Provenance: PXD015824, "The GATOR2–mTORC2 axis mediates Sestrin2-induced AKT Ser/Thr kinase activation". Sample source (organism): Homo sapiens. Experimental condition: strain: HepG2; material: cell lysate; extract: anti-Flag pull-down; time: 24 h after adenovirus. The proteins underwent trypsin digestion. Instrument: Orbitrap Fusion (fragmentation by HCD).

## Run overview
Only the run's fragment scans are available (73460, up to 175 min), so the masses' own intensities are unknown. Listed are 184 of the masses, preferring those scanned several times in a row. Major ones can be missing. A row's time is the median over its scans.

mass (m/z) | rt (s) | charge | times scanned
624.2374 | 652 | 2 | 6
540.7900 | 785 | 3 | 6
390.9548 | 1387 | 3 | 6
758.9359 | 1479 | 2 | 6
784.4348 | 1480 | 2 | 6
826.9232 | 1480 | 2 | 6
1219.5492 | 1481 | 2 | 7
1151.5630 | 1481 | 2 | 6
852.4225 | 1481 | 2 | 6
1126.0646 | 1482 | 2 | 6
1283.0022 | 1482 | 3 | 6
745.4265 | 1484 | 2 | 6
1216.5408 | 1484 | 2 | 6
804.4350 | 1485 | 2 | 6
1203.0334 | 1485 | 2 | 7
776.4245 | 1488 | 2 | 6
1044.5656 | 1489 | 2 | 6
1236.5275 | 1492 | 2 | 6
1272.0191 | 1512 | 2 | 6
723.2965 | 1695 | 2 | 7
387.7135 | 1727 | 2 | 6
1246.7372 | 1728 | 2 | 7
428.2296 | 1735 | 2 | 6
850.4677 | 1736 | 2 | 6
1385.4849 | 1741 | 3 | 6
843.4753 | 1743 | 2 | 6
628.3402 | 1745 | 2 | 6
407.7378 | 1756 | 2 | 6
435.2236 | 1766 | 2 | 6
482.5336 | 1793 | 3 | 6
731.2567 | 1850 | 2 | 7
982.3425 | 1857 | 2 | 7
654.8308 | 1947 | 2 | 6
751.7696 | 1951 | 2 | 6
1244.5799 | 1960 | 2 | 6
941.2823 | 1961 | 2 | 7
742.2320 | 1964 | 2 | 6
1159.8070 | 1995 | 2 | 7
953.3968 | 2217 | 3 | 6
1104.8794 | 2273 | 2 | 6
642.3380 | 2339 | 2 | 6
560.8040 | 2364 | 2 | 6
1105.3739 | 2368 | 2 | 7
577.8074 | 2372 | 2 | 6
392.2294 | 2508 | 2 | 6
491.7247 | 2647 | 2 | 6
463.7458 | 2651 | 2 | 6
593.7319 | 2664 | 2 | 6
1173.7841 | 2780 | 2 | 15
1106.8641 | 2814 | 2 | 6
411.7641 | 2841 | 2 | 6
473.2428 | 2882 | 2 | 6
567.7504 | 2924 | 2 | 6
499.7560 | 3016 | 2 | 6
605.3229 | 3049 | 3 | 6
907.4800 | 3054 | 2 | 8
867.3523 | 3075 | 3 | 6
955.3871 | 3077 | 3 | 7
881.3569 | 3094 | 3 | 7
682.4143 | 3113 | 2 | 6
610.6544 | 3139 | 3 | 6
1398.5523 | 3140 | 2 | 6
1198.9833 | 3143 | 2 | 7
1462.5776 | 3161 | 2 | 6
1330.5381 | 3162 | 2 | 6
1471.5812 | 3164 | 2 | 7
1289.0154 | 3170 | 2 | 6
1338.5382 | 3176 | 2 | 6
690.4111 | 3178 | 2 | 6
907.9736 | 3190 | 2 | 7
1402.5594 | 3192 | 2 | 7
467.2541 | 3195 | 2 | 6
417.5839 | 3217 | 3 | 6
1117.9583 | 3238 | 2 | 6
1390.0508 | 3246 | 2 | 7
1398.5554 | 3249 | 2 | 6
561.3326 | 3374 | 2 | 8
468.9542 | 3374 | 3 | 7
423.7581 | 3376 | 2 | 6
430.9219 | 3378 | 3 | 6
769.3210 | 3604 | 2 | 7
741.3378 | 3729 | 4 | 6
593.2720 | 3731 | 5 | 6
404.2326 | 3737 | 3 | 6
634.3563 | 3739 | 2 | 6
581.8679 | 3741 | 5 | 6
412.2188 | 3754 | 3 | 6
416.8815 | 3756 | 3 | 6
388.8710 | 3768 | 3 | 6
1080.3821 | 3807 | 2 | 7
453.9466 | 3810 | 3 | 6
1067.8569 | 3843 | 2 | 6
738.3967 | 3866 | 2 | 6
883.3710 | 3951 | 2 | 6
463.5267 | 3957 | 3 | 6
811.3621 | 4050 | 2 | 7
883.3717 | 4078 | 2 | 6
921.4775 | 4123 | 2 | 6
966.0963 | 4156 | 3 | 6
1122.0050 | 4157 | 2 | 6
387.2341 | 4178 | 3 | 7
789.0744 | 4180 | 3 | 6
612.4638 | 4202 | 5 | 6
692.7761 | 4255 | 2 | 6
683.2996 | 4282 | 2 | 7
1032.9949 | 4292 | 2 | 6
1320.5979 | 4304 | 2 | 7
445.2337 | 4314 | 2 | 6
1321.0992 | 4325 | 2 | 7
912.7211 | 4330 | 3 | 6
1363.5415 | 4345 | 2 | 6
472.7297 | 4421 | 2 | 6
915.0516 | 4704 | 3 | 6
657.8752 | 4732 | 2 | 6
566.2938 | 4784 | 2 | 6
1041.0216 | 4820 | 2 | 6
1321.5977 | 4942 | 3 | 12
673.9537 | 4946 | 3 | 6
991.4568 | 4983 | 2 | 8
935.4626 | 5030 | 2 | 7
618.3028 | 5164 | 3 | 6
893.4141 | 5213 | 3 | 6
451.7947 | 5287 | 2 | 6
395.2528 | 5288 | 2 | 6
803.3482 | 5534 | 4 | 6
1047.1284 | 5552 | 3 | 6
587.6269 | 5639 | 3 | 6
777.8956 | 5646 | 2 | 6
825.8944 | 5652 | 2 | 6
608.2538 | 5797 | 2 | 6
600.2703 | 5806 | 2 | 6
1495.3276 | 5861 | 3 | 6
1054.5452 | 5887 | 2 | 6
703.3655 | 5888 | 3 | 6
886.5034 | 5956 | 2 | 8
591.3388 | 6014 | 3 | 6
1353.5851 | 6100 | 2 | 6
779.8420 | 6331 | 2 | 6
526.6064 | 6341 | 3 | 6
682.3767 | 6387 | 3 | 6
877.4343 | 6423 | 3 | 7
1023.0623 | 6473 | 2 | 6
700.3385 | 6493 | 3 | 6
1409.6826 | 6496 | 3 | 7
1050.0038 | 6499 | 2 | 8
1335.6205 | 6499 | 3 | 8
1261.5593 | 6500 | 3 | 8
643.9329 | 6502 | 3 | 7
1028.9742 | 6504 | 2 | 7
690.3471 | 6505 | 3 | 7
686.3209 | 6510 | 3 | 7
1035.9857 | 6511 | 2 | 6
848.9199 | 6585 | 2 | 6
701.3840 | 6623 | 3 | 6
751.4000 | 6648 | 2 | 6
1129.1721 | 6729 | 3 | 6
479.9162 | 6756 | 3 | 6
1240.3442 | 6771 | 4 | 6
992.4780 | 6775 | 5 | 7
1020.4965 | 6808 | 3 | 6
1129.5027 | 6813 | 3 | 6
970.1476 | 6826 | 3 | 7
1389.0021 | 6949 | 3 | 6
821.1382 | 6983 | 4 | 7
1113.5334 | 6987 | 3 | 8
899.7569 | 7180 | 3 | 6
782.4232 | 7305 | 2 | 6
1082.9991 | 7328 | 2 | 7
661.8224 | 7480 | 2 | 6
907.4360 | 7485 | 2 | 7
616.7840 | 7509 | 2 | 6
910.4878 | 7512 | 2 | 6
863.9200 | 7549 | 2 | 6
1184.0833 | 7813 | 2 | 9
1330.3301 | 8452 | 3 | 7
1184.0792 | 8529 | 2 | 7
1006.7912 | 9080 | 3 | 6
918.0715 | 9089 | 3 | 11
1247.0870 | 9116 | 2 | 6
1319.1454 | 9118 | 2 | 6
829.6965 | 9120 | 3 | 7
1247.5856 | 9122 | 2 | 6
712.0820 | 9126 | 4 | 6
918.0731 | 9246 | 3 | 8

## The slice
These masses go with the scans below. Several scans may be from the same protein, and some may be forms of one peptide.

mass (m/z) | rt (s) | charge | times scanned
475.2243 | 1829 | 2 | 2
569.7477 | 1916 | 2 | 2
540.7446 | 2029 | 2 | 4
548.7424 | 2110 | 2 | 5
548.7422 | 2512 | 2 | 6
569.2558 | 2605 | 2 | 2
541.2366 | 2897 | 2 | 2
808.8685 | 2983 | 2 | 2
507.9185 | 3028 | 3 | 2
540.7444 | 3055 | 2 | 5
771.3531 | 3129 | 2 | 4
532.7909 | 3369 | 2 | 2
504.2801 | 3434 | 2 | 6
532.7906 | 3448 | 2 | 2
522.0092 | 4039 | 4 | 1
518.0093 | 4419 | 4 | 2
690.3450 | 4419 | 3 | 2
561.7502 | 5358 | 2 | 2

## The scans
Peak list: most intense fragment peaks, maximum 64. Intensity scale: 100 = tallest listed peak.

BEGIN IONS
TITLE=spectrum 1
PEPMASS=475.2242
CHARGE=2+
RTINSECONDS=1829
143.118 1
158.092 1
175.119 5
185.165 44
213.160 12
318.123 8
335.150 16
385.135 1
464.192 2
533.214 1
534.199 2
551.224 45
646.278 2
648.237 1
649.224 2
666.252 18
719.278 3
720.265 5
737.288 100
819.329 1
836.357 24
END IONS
Candidates: {"IVADSEC[Carbamidomethyl]R": 0.99}
Protein: Sestrin-2 (SESN2, P58004)
Annotated peaks: 158.092 y1-NH3; 175.119 y1; 185.165 a2; 213.160 b2; 318.123 y2-NH3; 335.150 y2; 464.192 y3; 533.214 y4-H2O; 534.199 y4-NH3; 551.224 y4; 648.237 y5-H2O; 649.224 y5-NH3; 666.252 y5; 719.278 y6-H2O; 720.265 y6-NH3; 737.288 y6; 819.329 y7-NH3; 836.357 y7

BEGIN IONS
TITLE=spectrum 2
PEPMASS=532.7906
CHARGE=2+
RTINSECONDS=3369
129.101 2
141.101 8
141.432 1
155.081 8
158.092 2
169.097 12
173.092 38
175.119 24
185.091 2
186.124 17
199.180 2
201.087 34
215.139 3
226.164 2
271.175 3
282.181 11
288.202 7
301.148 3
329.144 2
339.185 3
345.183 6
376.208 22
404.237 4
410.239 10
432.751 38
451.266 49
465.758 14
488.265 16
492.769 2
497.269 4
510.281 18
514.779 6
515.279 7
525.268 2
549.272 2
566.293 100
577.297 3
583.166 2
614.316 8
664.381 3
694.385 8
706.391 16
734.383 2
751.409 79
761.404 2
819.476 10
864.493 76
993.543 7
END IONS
Candidates: {"AELK[Carbamidomethyl]DYLR": 0.75, "something unlisted": 0.25}
Protein: Sestrin-2 (SESN2, P58004), if the peptide is right
Annotated peaks: 158.092 y1-NH3; 173.092 a2; 175.119 y1; 201.087 b2; 271.175 y2-NH3; 288.202 y2; 376.208 y5(2+); 432.751 y6(2+); 451.266 y3; 488.265 y7-H2O(2+); 497.269 y7(2+); 549.272 y4-NH3; 566.293 y4; 577.297 internal LK[Carbamidomethyl]DY; 614.316 b5; 734.383 y5-NH3; 751.409 y5; 864.493 y6; 993.543 y7

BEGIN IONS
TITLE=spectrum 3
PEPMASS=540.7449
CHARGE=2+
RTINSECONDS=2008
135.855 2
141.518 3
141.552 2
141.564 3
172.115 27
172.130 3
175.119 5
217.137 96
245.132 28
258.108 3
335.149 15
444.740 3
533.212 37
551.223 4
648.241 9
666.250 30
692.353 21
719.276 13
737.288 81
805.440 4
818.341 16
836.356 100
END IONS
Compared with scan 1, this peptide measures about 131.04 Da heavier. Shared peaks include scan 1's y1, y2, y4, y5, y6 and y7.
Candidates: {"MIVADSEC[Carbamidomethyl]R": 0.99}
Protein: Sestrin-2 (SESN2, P58004)
Annotated peaks: 175.119 y1; 217.137 a2; 245.132 b2; 335.149 y2; 533.212 y4-H2O; 551.223 y4; 648.241 y5-H2O; 666.250 y5; 719.276 y6-H2O; 737.288 y6; 818.341 y7-H2O; 836.356 y7

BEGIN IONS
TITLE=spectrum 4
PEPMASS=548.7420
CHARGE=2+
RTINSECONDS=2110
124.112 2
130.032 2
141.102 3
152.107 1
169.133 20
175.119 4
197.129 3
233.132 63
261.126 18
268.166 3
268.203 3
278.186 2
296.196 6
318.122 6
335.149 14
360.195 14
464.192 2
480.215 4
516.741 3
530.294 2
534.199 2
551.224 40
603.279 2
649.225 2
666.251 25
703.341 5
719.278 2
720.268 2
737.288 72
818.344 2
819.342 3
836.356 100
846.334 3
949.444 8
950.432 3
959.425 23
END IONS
Compared with scan 3, this peptide measures about 15.99 Da heavier. Recurring here: that scan's y1, y2, y4, y5, y6 and y7. Moved by the same mass: that scan's b2 to 261.126.
Candidates: {"M[Oxidation]IVADSEC[Carbamidomethyl]R": 0.99}
Protein: Sestrin-2 (SESN2, P58004)
Annotated peaks: 175.119 y1; 197.129 b2-CH4SO; 233.132 a2; 261.126 b2; 296.196 b3-CH4SO; 318.122 y2-NH3; 335.149 y2; 360.195 b3; 464.192 y3; 516.741 precursor-CH4SO(2+); 534.199 y4-NH3; 551.224 y4; 649.225 y5-NH3; 666.251 y5; 719.278 y6-H2O; 720.268 y6-NH3; 737.288 y6; 818.344 y7-H2O; 836.356 y7; 949.444 y8

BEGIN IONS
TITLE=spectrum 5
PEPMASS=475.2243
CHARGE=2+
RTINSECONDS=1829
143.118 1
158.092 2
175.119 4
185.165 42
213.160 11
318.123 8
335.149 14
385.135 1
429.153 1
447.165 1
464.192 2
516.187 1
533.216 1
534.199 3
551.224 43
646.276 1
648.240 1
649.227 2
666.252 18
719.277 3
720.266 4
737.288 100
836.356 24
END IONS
The same precursor as scan 1 and at about the same time. Recurring here: that scan's b2, y1, y2, y3, y4, y5, y6 and y7.
Candidates: {"IVADSEC[Carbamidomethyl]R": 0.99}
Protein: Sestrin-2 (SESN2, P58004)
Annotated peaks: 158.092 y1-NH3; 175.119 y1; 185.165 a2; 213.160 b2; 318.123 y2-NH3; 335.149 y2; 447.165 y3-NH3; 464.192 y3; 533.216 y4-H2O; 534.199 y4-NH3; 551.224 y4; 648.240 y5-H2O; 649.227 y5-NH3; 666.252 y5; 719.277 y6-H2O; 720.266 y6-NH3; 737.288 y6; 836.356 y7

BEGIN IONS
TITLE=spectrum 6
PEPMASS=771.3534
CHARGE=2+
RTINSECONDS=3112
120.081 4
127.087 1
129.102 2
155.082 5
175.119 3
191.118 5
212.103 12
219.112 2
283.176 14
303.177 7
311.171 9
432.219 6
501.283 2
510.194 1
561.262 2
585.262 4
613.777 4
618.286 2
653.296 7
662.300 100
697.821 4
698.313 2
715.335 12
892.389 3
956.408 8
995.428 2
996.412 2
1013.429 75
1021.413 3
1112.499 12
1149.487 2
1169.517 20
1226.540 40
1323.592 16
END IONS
Candidates: {"FAPGGVGD[Dehydrated]SGPGEEQR": 0.60, "FAPGGVGDS[Dehydrated]GPGEEQR": 0.25}
The site of the modification is ambiguous.
Protein: Sestrin-2 (SESN2, P58004)
Annotated peaks for the leading candidate: 120.081 Imm-F; 127.087 internal PG-CO; 155.082 internal PG; 175.119 y1; 191.118 a2; 212.103 internal PGG; 219.112 b2; 303.177 y2; 311.171 internal PGGV; 432.219 y3; 561.262 y4; 585.262 y12(2+); 613.777 y13(2+); 618.286 y5; 653.296 y14-H2O(2+); 662.300 y14(2+); 697.821 y15(2+); 698.313 y6-NH3; 715.335 y6; 956.408 y9; 995.428 y10-H2O; 996.412 y10-NH3; 1013.429 y10; 1112.499 y11; 1169.517 y12; 1226.540 y13; 1323.592 y14

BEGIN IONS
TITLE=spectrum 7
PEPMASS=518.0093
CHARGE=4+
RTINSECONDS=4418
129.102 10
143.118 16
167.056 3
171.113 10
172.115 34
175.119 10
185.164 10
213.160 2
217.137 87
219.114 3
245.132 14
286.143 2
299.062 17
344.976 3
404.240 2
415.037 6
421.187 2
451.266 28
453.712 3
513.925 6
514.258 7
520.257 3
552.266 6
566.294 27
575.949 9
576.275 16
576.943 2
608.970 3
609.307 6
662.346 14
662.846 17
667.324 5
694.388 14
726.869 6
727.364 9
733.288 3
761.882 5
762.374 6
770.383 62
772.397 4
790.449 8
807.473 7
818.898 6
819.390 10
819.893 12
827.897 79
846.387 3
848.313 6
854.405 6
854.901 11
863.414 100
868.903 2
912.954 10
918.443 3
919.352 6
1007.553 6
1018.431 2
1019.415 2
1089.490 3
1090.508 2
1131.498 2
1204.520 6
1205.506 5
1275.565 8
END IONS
Candidates: {"MIVADSEC[Carbamidomethyl]RAELKDYLR": 0.99}
Protein: Sestrin-2 (SESN2, P58004)
Annotated peaks: 143.118 internal VA-CO; 171.113 internal VA; 175.119 y1; 185.164 internal IV-CO; 213.160 internal IV; 217.137 a2; 245.132 b2; 404.240 y6(2+); 451.266 y3; 513.925 y12(3+); 514.258 y12(3+) iso1; 552.266 y13(3+); 566.294 y4; 575.949 y14(3+); 608.970 y15(3+); 609.307 y15(3+) iso1; 662.346 y10(2+); 662.846 y10(2+) iso1; 694.388 y5; 726.869 y11(2+); 770.383 y12(2+); 790.449 y6-NH3; 807.473 y6; 818.898 y13-H2O(2+); 819.390 y13-NH3(2+); 819.893 y13-NH3(2+) iso1; 827.897 y13(2+); 854.405 y14-H2O(2+); 854.901 y14-NH3(2+); 863.414 y14(2+); 912.954 y15(2+); 1007.553 y8

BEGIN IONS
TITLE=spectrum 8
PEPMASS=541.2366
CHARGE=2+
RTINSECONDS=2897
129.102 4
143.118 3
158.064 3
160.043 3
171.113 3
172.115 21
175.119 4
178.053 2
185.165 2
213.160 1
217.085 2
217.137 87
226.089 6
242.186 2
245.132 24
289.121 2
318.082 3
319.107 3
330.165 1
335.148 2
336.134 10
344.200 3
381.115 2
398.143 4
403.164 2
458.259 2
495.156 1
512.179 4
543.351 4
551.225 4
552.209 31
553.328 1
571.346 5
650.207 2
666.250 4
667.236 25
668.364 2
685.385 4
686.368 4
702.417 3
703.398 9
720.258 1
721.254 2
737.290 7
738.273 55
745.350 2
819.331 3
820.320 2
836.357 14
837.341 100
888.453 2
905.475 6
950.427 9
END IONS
Candidates: not identified

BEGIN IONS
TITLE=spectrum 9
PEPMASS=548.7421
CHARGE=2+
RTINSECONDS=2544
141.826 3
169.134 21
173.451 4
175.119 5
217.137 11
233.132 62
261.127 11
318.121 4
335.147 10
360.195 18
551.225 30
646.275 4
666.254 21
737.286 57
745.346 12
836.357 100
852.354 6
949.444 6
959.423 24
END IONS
The same precursor as scan 4, but 7 min later. The peaks in common include that scan's b3, y1, y2, y4, y5, y6, y7 and y8.
Candidates: {"M[Oxidation]IVADSEC[Carbamidomethyl]R": 0.99}
Protein: Sestrin-2 (SESN2, P58004)
Annotated peaks: 175.119 y1; 233.132 a2; 261.127 b2; 318.121 y2-NH3; 335.147 y2; 360.195 b3; 551.225 y4; 666.254 y5; 737.286 y6; 836.357 y7; 949.444 y8

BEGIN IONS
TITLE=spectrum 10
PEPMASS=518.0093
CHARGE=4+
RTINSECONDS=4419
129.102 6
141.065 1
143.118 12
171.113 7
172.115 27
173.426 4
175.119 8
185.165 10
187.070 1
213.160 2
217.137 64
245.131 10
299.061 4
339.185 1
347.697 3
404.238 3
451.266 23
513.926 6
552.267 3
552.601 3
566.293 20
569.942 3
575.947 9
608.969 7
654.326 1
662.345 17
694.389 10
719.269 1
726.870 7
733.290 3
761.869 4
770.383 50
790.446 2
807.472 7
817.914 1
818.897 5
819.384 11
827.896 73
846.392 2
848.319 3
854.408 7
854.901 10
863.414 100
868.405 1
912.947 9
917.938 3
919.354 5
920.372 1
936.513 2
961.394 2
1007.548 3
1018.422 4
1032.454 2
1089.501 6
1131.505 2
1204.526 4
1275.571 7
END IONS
Same precursor as scan 7 and at about the same time. Recurring here: that scan's y12(2+), y12(3+), y13(2+), y13(3+), y14(2+), y14(3+), y15(2+) and y15(3+).
Candidates: {"MIVADSEC[Carbamidomethyl]RAELKDYLR": 0.99}
Protein: Sestrin-2 (SESN2, P58004)
Annotated peaks: 143.118 internal VA-CO; 171.113 internal VA; 175.119 y1; 185.165 internal IV-CO; 187.070 internal AD; 213.160 internal IV; 217.137 a2; 245.131 b2; 339.185 y5-NH3(2+); 347.697 y5(2+); 404.238 y6(2+); 451.266 y3; 513.926 y12(3+); 552.267 y13(3+); 552.601 y13(3+) iso1; 566.293 y4; 575.947 y14(3+); 608.969 y15(3+); 662.345 y10(2+); 694.389 y5; 726.870 y11(2+); 761.869 y12-NH3(2+); 770.383 y12(2+); 790.446 y6-NH3; 807.472 y6; 818.897 y13-H2O(2+); 819.384 y13-NH3(2+); 827.896 y13(2+); 854.408 y14-H2O(2+); 854.901 y14-NH3(2+); 863.414 y14(2+); 912.947 y15(2+); 936.513 y7; 1007.548 y8

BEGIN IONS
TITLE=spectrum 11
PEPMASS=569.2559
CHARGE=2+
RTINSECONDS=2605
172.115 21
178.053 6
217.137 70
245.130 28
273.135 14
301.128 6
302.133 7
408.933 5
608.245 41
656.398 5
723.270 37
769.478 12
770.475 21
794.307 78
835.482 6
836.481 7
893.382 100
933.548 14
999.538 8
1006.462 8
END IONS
Relative to scan 3, the neutral mass is about 57.02 Da heavier. Recurring here: that scan's b2. Shifted by that mass: that scan's y4 to 608.245, y5 to 723.270, y6 to 794.307, y7 to 893.382.
Candidates: {"MIVADSE[Carbamidomethyl]C[Carbamidomethyl]R": 0.70, "something unlisted": 0.30}
Protein: Sestrin-2 (SESN2, P58004), if the peptide is right
Annotated peaks: 217.137 a2; 245.130 b2; 608.245 y4; 723.270 y5; 794.307 y6; 893.382 y7; 1006.462 y8

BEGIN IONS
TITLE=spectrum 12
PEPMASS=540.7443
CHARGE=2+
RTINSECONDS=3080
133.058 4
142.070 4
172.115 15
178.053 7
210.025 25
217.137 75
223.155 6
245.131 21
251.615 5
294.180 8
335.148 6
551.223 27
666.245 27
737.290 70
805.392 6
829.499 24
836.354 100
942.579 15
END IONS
The same precursor as scan 3, but 18 min later. The peaks in common include that scan's b2, y2, y4, y5, y6 and y7.
Candidates: {"MIVADSEC[Carbamidomethyl]R": 0.99}
Protein: Sestrin-2 (SESN2, P58004)
Annotated peaks: 217.137 a2; 245.131 b2; 335.148 y2; 551.223 y4; 666.245 y5; 737.290 y6; 836.354 y7

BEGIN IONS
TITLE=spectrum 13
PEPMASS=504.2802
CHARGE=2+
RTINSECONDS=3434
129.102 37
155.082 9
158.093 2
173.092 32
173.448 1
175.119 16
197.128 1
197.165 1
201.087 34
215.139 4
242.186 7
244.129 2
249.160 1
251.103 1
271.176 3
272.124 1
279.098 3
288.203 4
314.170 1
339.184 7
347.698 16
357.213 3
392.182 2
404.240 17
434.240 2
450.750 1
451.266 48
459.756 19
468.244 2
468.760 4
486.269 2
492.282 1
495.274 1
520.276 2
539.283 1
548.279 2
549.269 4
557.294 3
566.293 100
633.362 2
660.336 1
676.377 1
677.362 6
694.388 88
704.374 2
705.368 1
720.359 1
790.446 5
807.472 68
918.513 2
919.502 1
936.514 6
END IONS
Against scan 7, the neutral mass is about 1061.46 Da lighter. Recurring here: that scan's y1, y3, y4, y5, y6 and y6(2+).
Candidates: {"AELKDYLR": 0.99}
Protein: Sestrin-2 (SESN2, P58004)
Annotated peaks: 158.093 y1-NH3; 173.092 a2; 175.119 y1; 201.087 b2; 242.186 internal LK; 244.129 internal KD; 251.103 internal DY-CO; 271.176 y2-NH3; 279.098 internal DY; 288.203 y2; 314.170 b3; 339.184 y5-NH3(2+); 347.698 y5(2+); 357.213 internal LKD; 392.182 internal DYL; 404.240 y6(2+); 434.240 y3-NH3; 451.266 y3; 459.756 y7-H2O(2+); 468.760 y7(2+); 495.274 precursor-H2O(2+); 520.276 internal LKDY; 539.283 b5-H2O; 548.279 y4-H2O; 549.269 y4-NH3; 557.294 b5; 566.293 y4; 676.377 y5-H2O; 677.362 y5-NH3; 694.388 y5; 720.359 b6; 790.446 y6-NH3; 807.472 y6; 918.513 y7-H2O; 936.514 y7

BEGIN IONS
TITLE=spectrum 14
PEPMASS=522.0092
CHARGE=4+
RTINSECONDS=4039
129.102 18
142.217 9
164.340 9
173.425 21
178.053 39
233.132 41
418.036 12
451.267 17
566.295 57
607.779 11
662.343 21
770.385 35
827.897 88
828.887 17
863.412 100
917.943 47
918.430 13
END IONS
Compared with scan 7, the neutral mass is about 16.00 Da heavier. Shared peaks include scan 7's y3, y4, y10(2+), y12(2+), y13(2+) and y14(2+).
Candidates: {"M[Oxidation]IVADSEC[Carbamidomethyl]RAELKDYLR": 0.90}
Protein: Sestrin-2 (SESN2, P58004)
Annotated peaks: 233.132 a2; 451.267 y3; 566.295 y4; 662.343 y10(2+); 770.385 y12(2+); 827.897 y13(2+); 863.412 y14(2+)

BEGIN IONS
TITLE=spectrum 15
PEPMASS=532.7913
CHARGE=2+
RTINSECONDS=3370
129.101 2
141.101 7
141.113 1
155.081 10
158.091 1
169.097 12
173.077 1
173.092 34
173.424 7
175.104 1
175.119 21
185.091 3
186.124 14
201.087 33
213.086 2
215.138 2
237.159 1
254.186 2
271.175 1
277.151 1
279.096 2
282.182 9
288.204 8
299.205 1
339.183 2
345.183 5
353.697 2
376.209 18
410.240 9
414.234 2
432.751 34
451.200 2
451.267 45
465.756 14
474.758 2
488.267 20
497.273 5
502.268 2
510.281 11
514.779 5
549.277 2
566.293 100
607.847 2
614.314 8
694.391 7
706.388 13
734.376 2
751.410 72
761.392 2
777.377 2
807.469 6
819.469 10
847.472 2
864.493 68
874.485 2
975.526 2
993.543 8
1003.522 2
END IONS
Compared with scan 13, the neutral mass is about 57.02 Da heavier. Shared peaks include scan 13's b2, y1, y2, y3 and y4. Shifted by that mass, divided by the ion's charge: scan 13's b5 to 614.314, b6 to 777.377, y5 to 751.410, y5(2+) to 376.209, y6 to 864.493.
Candidates: {"AELK[Carbamidomethyl]DYLR": 0.75, "something unlisted": 0.25}
Protein: Sestrin-2 (SESN2, P58004), if the peptide is right
Annotated peaks: 158.091 y1-NH3; 173.092 a2; 175.119 y1; 201.087 b2; 271.175 y2-NH3; 279.096 internal DY; 288.204 y2; 299.205 internal LK[Carbamidomethyl]; 376.209 y5(2+); 414.234 internal LK[Carbamidomethyl]D; 432.751 y6(2+); 451.267 y3; 488.267 y7-H2O(2+); 497.273 y7(2+); 566.293 y4; 614.314 b5; 734.376 y5-NH3; 751.410 y5; 777.377 b6; 847.472 y6-NH3; 864.493 y6; 975.526 y7-H2O; 993.543 y7

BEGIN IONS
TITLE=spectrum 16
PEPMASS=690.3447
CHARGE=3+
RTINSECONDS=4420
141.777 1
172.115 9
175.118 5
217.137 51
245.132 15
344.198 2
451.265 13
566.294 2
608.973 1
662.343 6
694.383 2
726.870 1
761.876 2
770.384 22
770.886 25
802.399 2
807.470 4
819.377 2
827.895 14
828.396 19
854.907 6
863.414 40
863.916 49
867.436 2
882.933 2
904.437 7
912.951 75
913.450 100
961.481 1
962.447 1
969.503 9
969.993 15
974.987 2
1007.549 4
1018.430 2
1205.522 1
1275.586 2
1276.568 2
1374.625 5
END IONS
The same neutral mass as scan 7, at another charge and at about the same time. Recurring here: scan 7's y6, y8, y10(2+), y11(2+), y12(2+), y13(2+), y14(2+) and y15(2+).
Candidates: {"MIVADSEC[Carbamidomethyl]RAELKDYLR": 0.99}
Protein: Sestrin-2 (SESN2, P58004)
Annotated peaks: 175.118 y1; 217.137 a2; 245.132 b2; 344.198 b3; 451.265 y3; 566.294 y4; 662.343 y10(2+); 694.383 y5; 726.870 y11(2+); 761.876 y12-NH3(2+); 770.384 y12(2+); 770.886 y12(2+) iso1; 807.470 y6; 819.377 y13-NH3(2+); 827.895 y13(2+); 828.396 y13(2+) iso1; 854.907 y14-NH3(2+); 863.414 y14(2+); 863.916 y14(2+) iso1; 904.437 y15-NH3(2+); 912.951 y15(2+); 913.450 y15(2+) iso1; 1007.549 y8

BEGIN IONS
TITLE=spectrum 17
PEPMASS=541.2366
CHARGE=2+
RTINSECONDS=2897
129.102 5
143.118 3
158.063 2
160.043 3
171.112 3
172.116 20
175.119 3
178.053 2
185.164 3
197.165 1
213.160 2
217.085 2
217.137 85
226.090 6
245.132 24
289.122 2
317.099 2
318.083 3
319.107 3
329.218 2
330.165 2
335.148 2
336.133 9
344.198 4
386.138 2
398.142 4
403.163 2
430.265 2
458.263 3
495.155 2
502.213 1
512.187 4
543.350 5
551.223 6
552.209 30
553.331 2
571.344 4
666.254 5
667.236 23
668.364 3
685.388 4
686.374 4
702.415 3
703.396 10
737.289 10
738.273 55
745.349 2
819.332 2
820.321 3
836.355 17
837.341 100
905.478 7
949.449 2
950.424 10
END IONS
Candidates: unassigned

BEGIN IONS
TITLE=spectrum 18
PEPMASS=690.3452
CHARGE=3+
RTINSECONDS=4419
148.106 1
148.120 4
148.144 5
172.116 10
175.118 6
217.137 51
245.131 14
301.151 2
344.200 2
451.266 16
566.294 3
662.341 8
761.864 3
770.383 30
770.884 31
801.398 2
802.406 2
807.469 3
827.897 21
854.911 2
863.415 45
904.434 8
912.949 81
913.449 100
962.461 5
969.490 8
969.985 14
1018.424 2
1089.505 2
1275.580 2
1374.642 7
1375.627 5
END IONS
Same precursor as scan 16 and at about the same time. Recurring here: scan 16's y3, y4, y6, y10(2+), y12(2+), y13(2+), y14(2+) and y15(2+).
Candidates: {"MIVADSEC[Carbamidomethyl]RAELKDYLR": 0.99}
Protein: Sestrin-2 (SESN2, P58004)
Annotated peaks: 175.118 y1; 217.137 a2; 245.131 b2; 344.200 b3; 451.266 y3; 566.294 y4; 662.341 y10(2+); 761.864 y12-NH3(2+); 770.383 y12(2+); 770.884 y12(2+) iso1; 807.469 y6; 827.897 y13(2+); 854.911 y14-NH3(2+); 863.415 y14(2+); 904.434 y15-NH3(2+); 912.949 y15(2+); 913.449 y15(2+) iso1; 969.490 y16(2+); 969.985 y16(2+) iso1; 1375.627 b12

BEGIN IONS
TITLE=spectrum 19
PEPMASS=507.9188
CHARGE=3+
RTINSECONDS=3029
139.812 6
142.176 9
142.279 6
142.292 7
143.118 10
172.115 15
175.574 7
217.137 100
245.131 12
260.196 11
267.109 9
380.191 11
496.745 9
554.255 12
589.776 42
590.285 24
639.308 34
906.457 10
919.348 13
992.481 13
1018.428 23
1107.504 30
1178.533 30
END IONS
Relative to scan 3, this peptide measures about 441.26 Da heavier. Recurring here: scan 3's b2. Shifted by that mass: that scan's y4 to 992.481 (y8 here), y5 to 1107.504 (y9 here), y6 to 1178.533 (y10 here).
Candidates: {"MIVADSEC[Carbamidomethyl]RAELK": 0.90}
Protein: Sestrin-2 (SESN2, P58004)
Annotated peaks: 217.137 a2; 245.131 b2; 260.196 y2; 380.191 y6-NH3(2+); 496.745 y8(2+); 554.255 y9(2+); 589.776 y10(2+); 639.308 y11(2+); 992.481 y8; 1107.504 y9; 1178.533 y10

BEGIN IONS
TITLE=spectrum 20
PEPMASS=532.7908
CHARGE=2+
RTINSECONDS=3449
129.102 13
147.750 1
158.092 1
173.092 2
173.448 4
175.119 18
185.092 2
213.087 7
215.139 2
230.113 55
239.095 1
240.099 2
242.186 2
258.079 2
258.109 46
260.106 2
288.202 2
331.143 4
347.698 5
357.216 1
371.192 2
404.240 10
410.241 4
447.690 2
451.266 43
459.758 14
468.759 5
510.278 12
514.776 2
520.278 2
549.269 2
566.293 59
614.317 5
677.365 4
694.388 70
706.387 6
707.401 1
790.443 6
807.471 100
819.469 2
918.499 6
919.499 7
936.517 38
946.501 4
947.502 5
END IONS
Relative to scan 13, the neutral mass is about 57.02 Da heavier. Shared peaks include that scan's y3, y4, y5, y5(2+), y6, y6(2+), y7 and y7(2+). Moved by the same mass: scan 13's b2 to 258.109, b3 to 371.192, b5 to 614.317.
Candidates: {"[Carbamidomethyl]-AELKDYLR": 0.85, "something unlisted": 0.15}
Protein: Sestrin-2 (SESN2, P58004)
Annotated peaks: 158.092 y1-NH3; 175.119 y1; 230.113 a2; 240.099 b2-H2O; 242.186 internal LK; 258.109 b2; 288.202 y2; 347.698 y5(2+); 357.216 internal LKD; 371.192 b3; 404.240 y6(2+); 451.266 y3; 459.758 y7-H2O(2+); 468.759 y7(2+); 520.278 internal LKDY; 549.269 y4-NH3; 566.293 y4; 614.317 b5; 677.365 y5-NH3; 694.388 y5; 790.443 y6-NH3; 807.471 y6; 918.499 y7-H2O; 936.517 y7

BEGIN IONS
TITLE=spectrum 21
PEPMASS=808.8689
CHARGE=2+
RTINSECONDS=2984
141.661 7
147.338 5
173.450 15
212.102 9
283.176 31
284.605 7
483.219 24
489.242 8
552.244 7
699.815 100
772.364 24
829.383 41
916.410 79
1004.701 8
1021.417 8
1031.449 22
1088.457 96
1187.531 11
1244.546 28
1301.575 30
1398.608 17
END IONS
Candidates: {"FAPGGVGDSGPGEE[Carbamidomethyl]QR": 0.65, "FAPGGVGDSGPGE[Carbamidomethyl]EQR": 0.05, "something unlisted": 0.30}
The site of the modification is ambiguous.
Protein: Sestrin-2 (SESN2, P58004), if the peptide is right
Annotated peaks for the leading candidate: 212.102 internal PGG; 483.219 internal PGGVGD; 489.242 y3; 699.815 y14(2+); 772.364 y6; 829.383 y7; 916.410 y8; 1031.449 y9; 1088.457 y10; 1187.531 y11; 1244.546 y12; 1301.575 y13; 1398.608 y14

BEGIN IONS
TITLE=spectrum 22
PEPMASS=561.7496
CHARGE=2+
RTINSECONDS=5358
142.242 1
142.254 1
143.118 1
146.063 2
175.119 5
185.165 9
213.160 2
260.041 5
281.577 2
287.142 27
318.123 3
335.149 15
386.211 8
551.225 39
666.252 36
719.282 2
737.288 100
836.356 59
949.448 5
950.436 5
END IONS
Compared with scan 3, the neutral mass is about 42.01 Da heavier. Recurring here: scan 3's y1, y2, y4, y5, y6 and y7. Moved by the same mass: scan 3's b2 to 287.142.
Candidates: {"[Acetyl]-MIVADSEC[Carbamidomethyl]R": 0.99}
Protein: Sestrin-2 (SESN2, P58004)
Annotated peaks: 146.063 a1; 175.119 y1; 185.165 internal IV-CO; 213.160 internal IV; 287.142 b2; 318.123 y2-NH3; 335.149 y2; 386.211 b3; 551.225 y4; 666.252 y5; 719.282 y6-H2O; 737.288 y6; 836.356 y7; 949.448 y8

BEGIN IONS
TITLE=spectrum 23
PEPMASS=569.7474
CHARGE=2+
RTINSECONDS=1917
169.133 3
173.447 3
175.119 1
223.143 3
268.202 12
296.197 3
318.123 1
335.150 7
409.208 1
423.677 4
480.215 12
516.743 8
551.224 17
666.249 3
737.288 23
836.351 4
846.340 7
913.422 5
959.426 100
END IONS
Relative to scan 22, the neutral mass is about 16.00 Da heavier. The peaks in common include that scan's y1, y2, y4, y5, y6 and y7.
Candidates: {"[Acetyl]-M[Oxidation]IVADSEC[Carbamidomethyl]R": 0.99}
Protein: Sestrin-2 (SESN2, P58004)
Annotated peaks: 175.119 y1; 318.123 y2-NH3; 335.150 y2; 551.224 y4; 666.249 y5; 737.288 y6; 836.351 y7

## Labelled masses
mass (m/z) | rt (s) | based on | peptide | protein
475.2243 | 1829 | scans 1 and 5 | IVADSEC[Carbamidomethyl]R | SESN2
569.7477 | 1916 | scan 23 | [Acetyl]-M[Oxidation]IVADSEC[Carbamidomethyl]R | SESN2
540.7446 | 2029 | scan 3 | MIVADSEC[Carbamidomethyl]R | SESN2
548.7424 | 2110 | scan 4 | M[Oxidation]IVADSEC[Carbamidomethyl]R | SESN2
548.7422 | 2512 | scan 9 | M[Oxidation]IVADSEC[Carbamidomethyl]R | SESN2
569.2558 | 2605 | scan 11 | MIVADSE[Carbamidomethyl]C[Carbamidomethyl]R (uncertain) | SESN2, if the peptide is right
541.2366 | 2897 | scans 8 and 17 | unknown | -
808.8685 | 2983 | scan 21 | FAPGGVGDSGPGEE[Carbamidomethyl]QR (uncertain) | SESN2, if the peptide is right
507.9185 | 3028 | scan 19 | MIVADSEC[Carbamidomethyl]RAELK | SESN2
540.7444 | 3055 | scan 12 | MIVADSEC[Carbamidomethyl]R | SESN2
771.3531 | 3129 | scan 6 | FAPGGVGD[Dehydrated]SGPGEEQR (site uncertain) | SESN2
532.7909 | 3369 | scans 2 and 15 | AELK[Carbamidomethyl]DYLR (uncertain) | SESN2, if the peptide is right
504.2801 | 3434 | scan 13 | AELKDYLR | SESN2
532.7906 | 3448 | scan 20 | [Carbamidomethyl]-AELKDYLR | SESN2
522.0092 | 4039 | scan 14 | M[Oxidation]IVADSEC[Carbamidomethyl]RAELKDYLR | SESN2
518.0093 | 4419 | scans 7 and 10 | MIVADSEC[Carbamidomethyl]RAELKDYLR | SESN2
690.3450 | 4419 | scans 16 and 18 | MIVADSEC[Carbamidomethyl]RAELKDYLR | SESN2
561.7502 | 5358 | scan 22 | [Acetyl]-MIVADSEC[Carbamidomethyl]R | SESN2

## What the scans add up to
- Scans 1, 3, 4, 5, 6, 7, 9, 10, 12, 13, 14, 16, 18, 19, 20, 22 and 23: 6 peptides of Sestrin-2 (SESN2, P58004). These scans cover residues 1-33 of its 480 residues. Scans 2, 11, 15 and 21 may belong here too.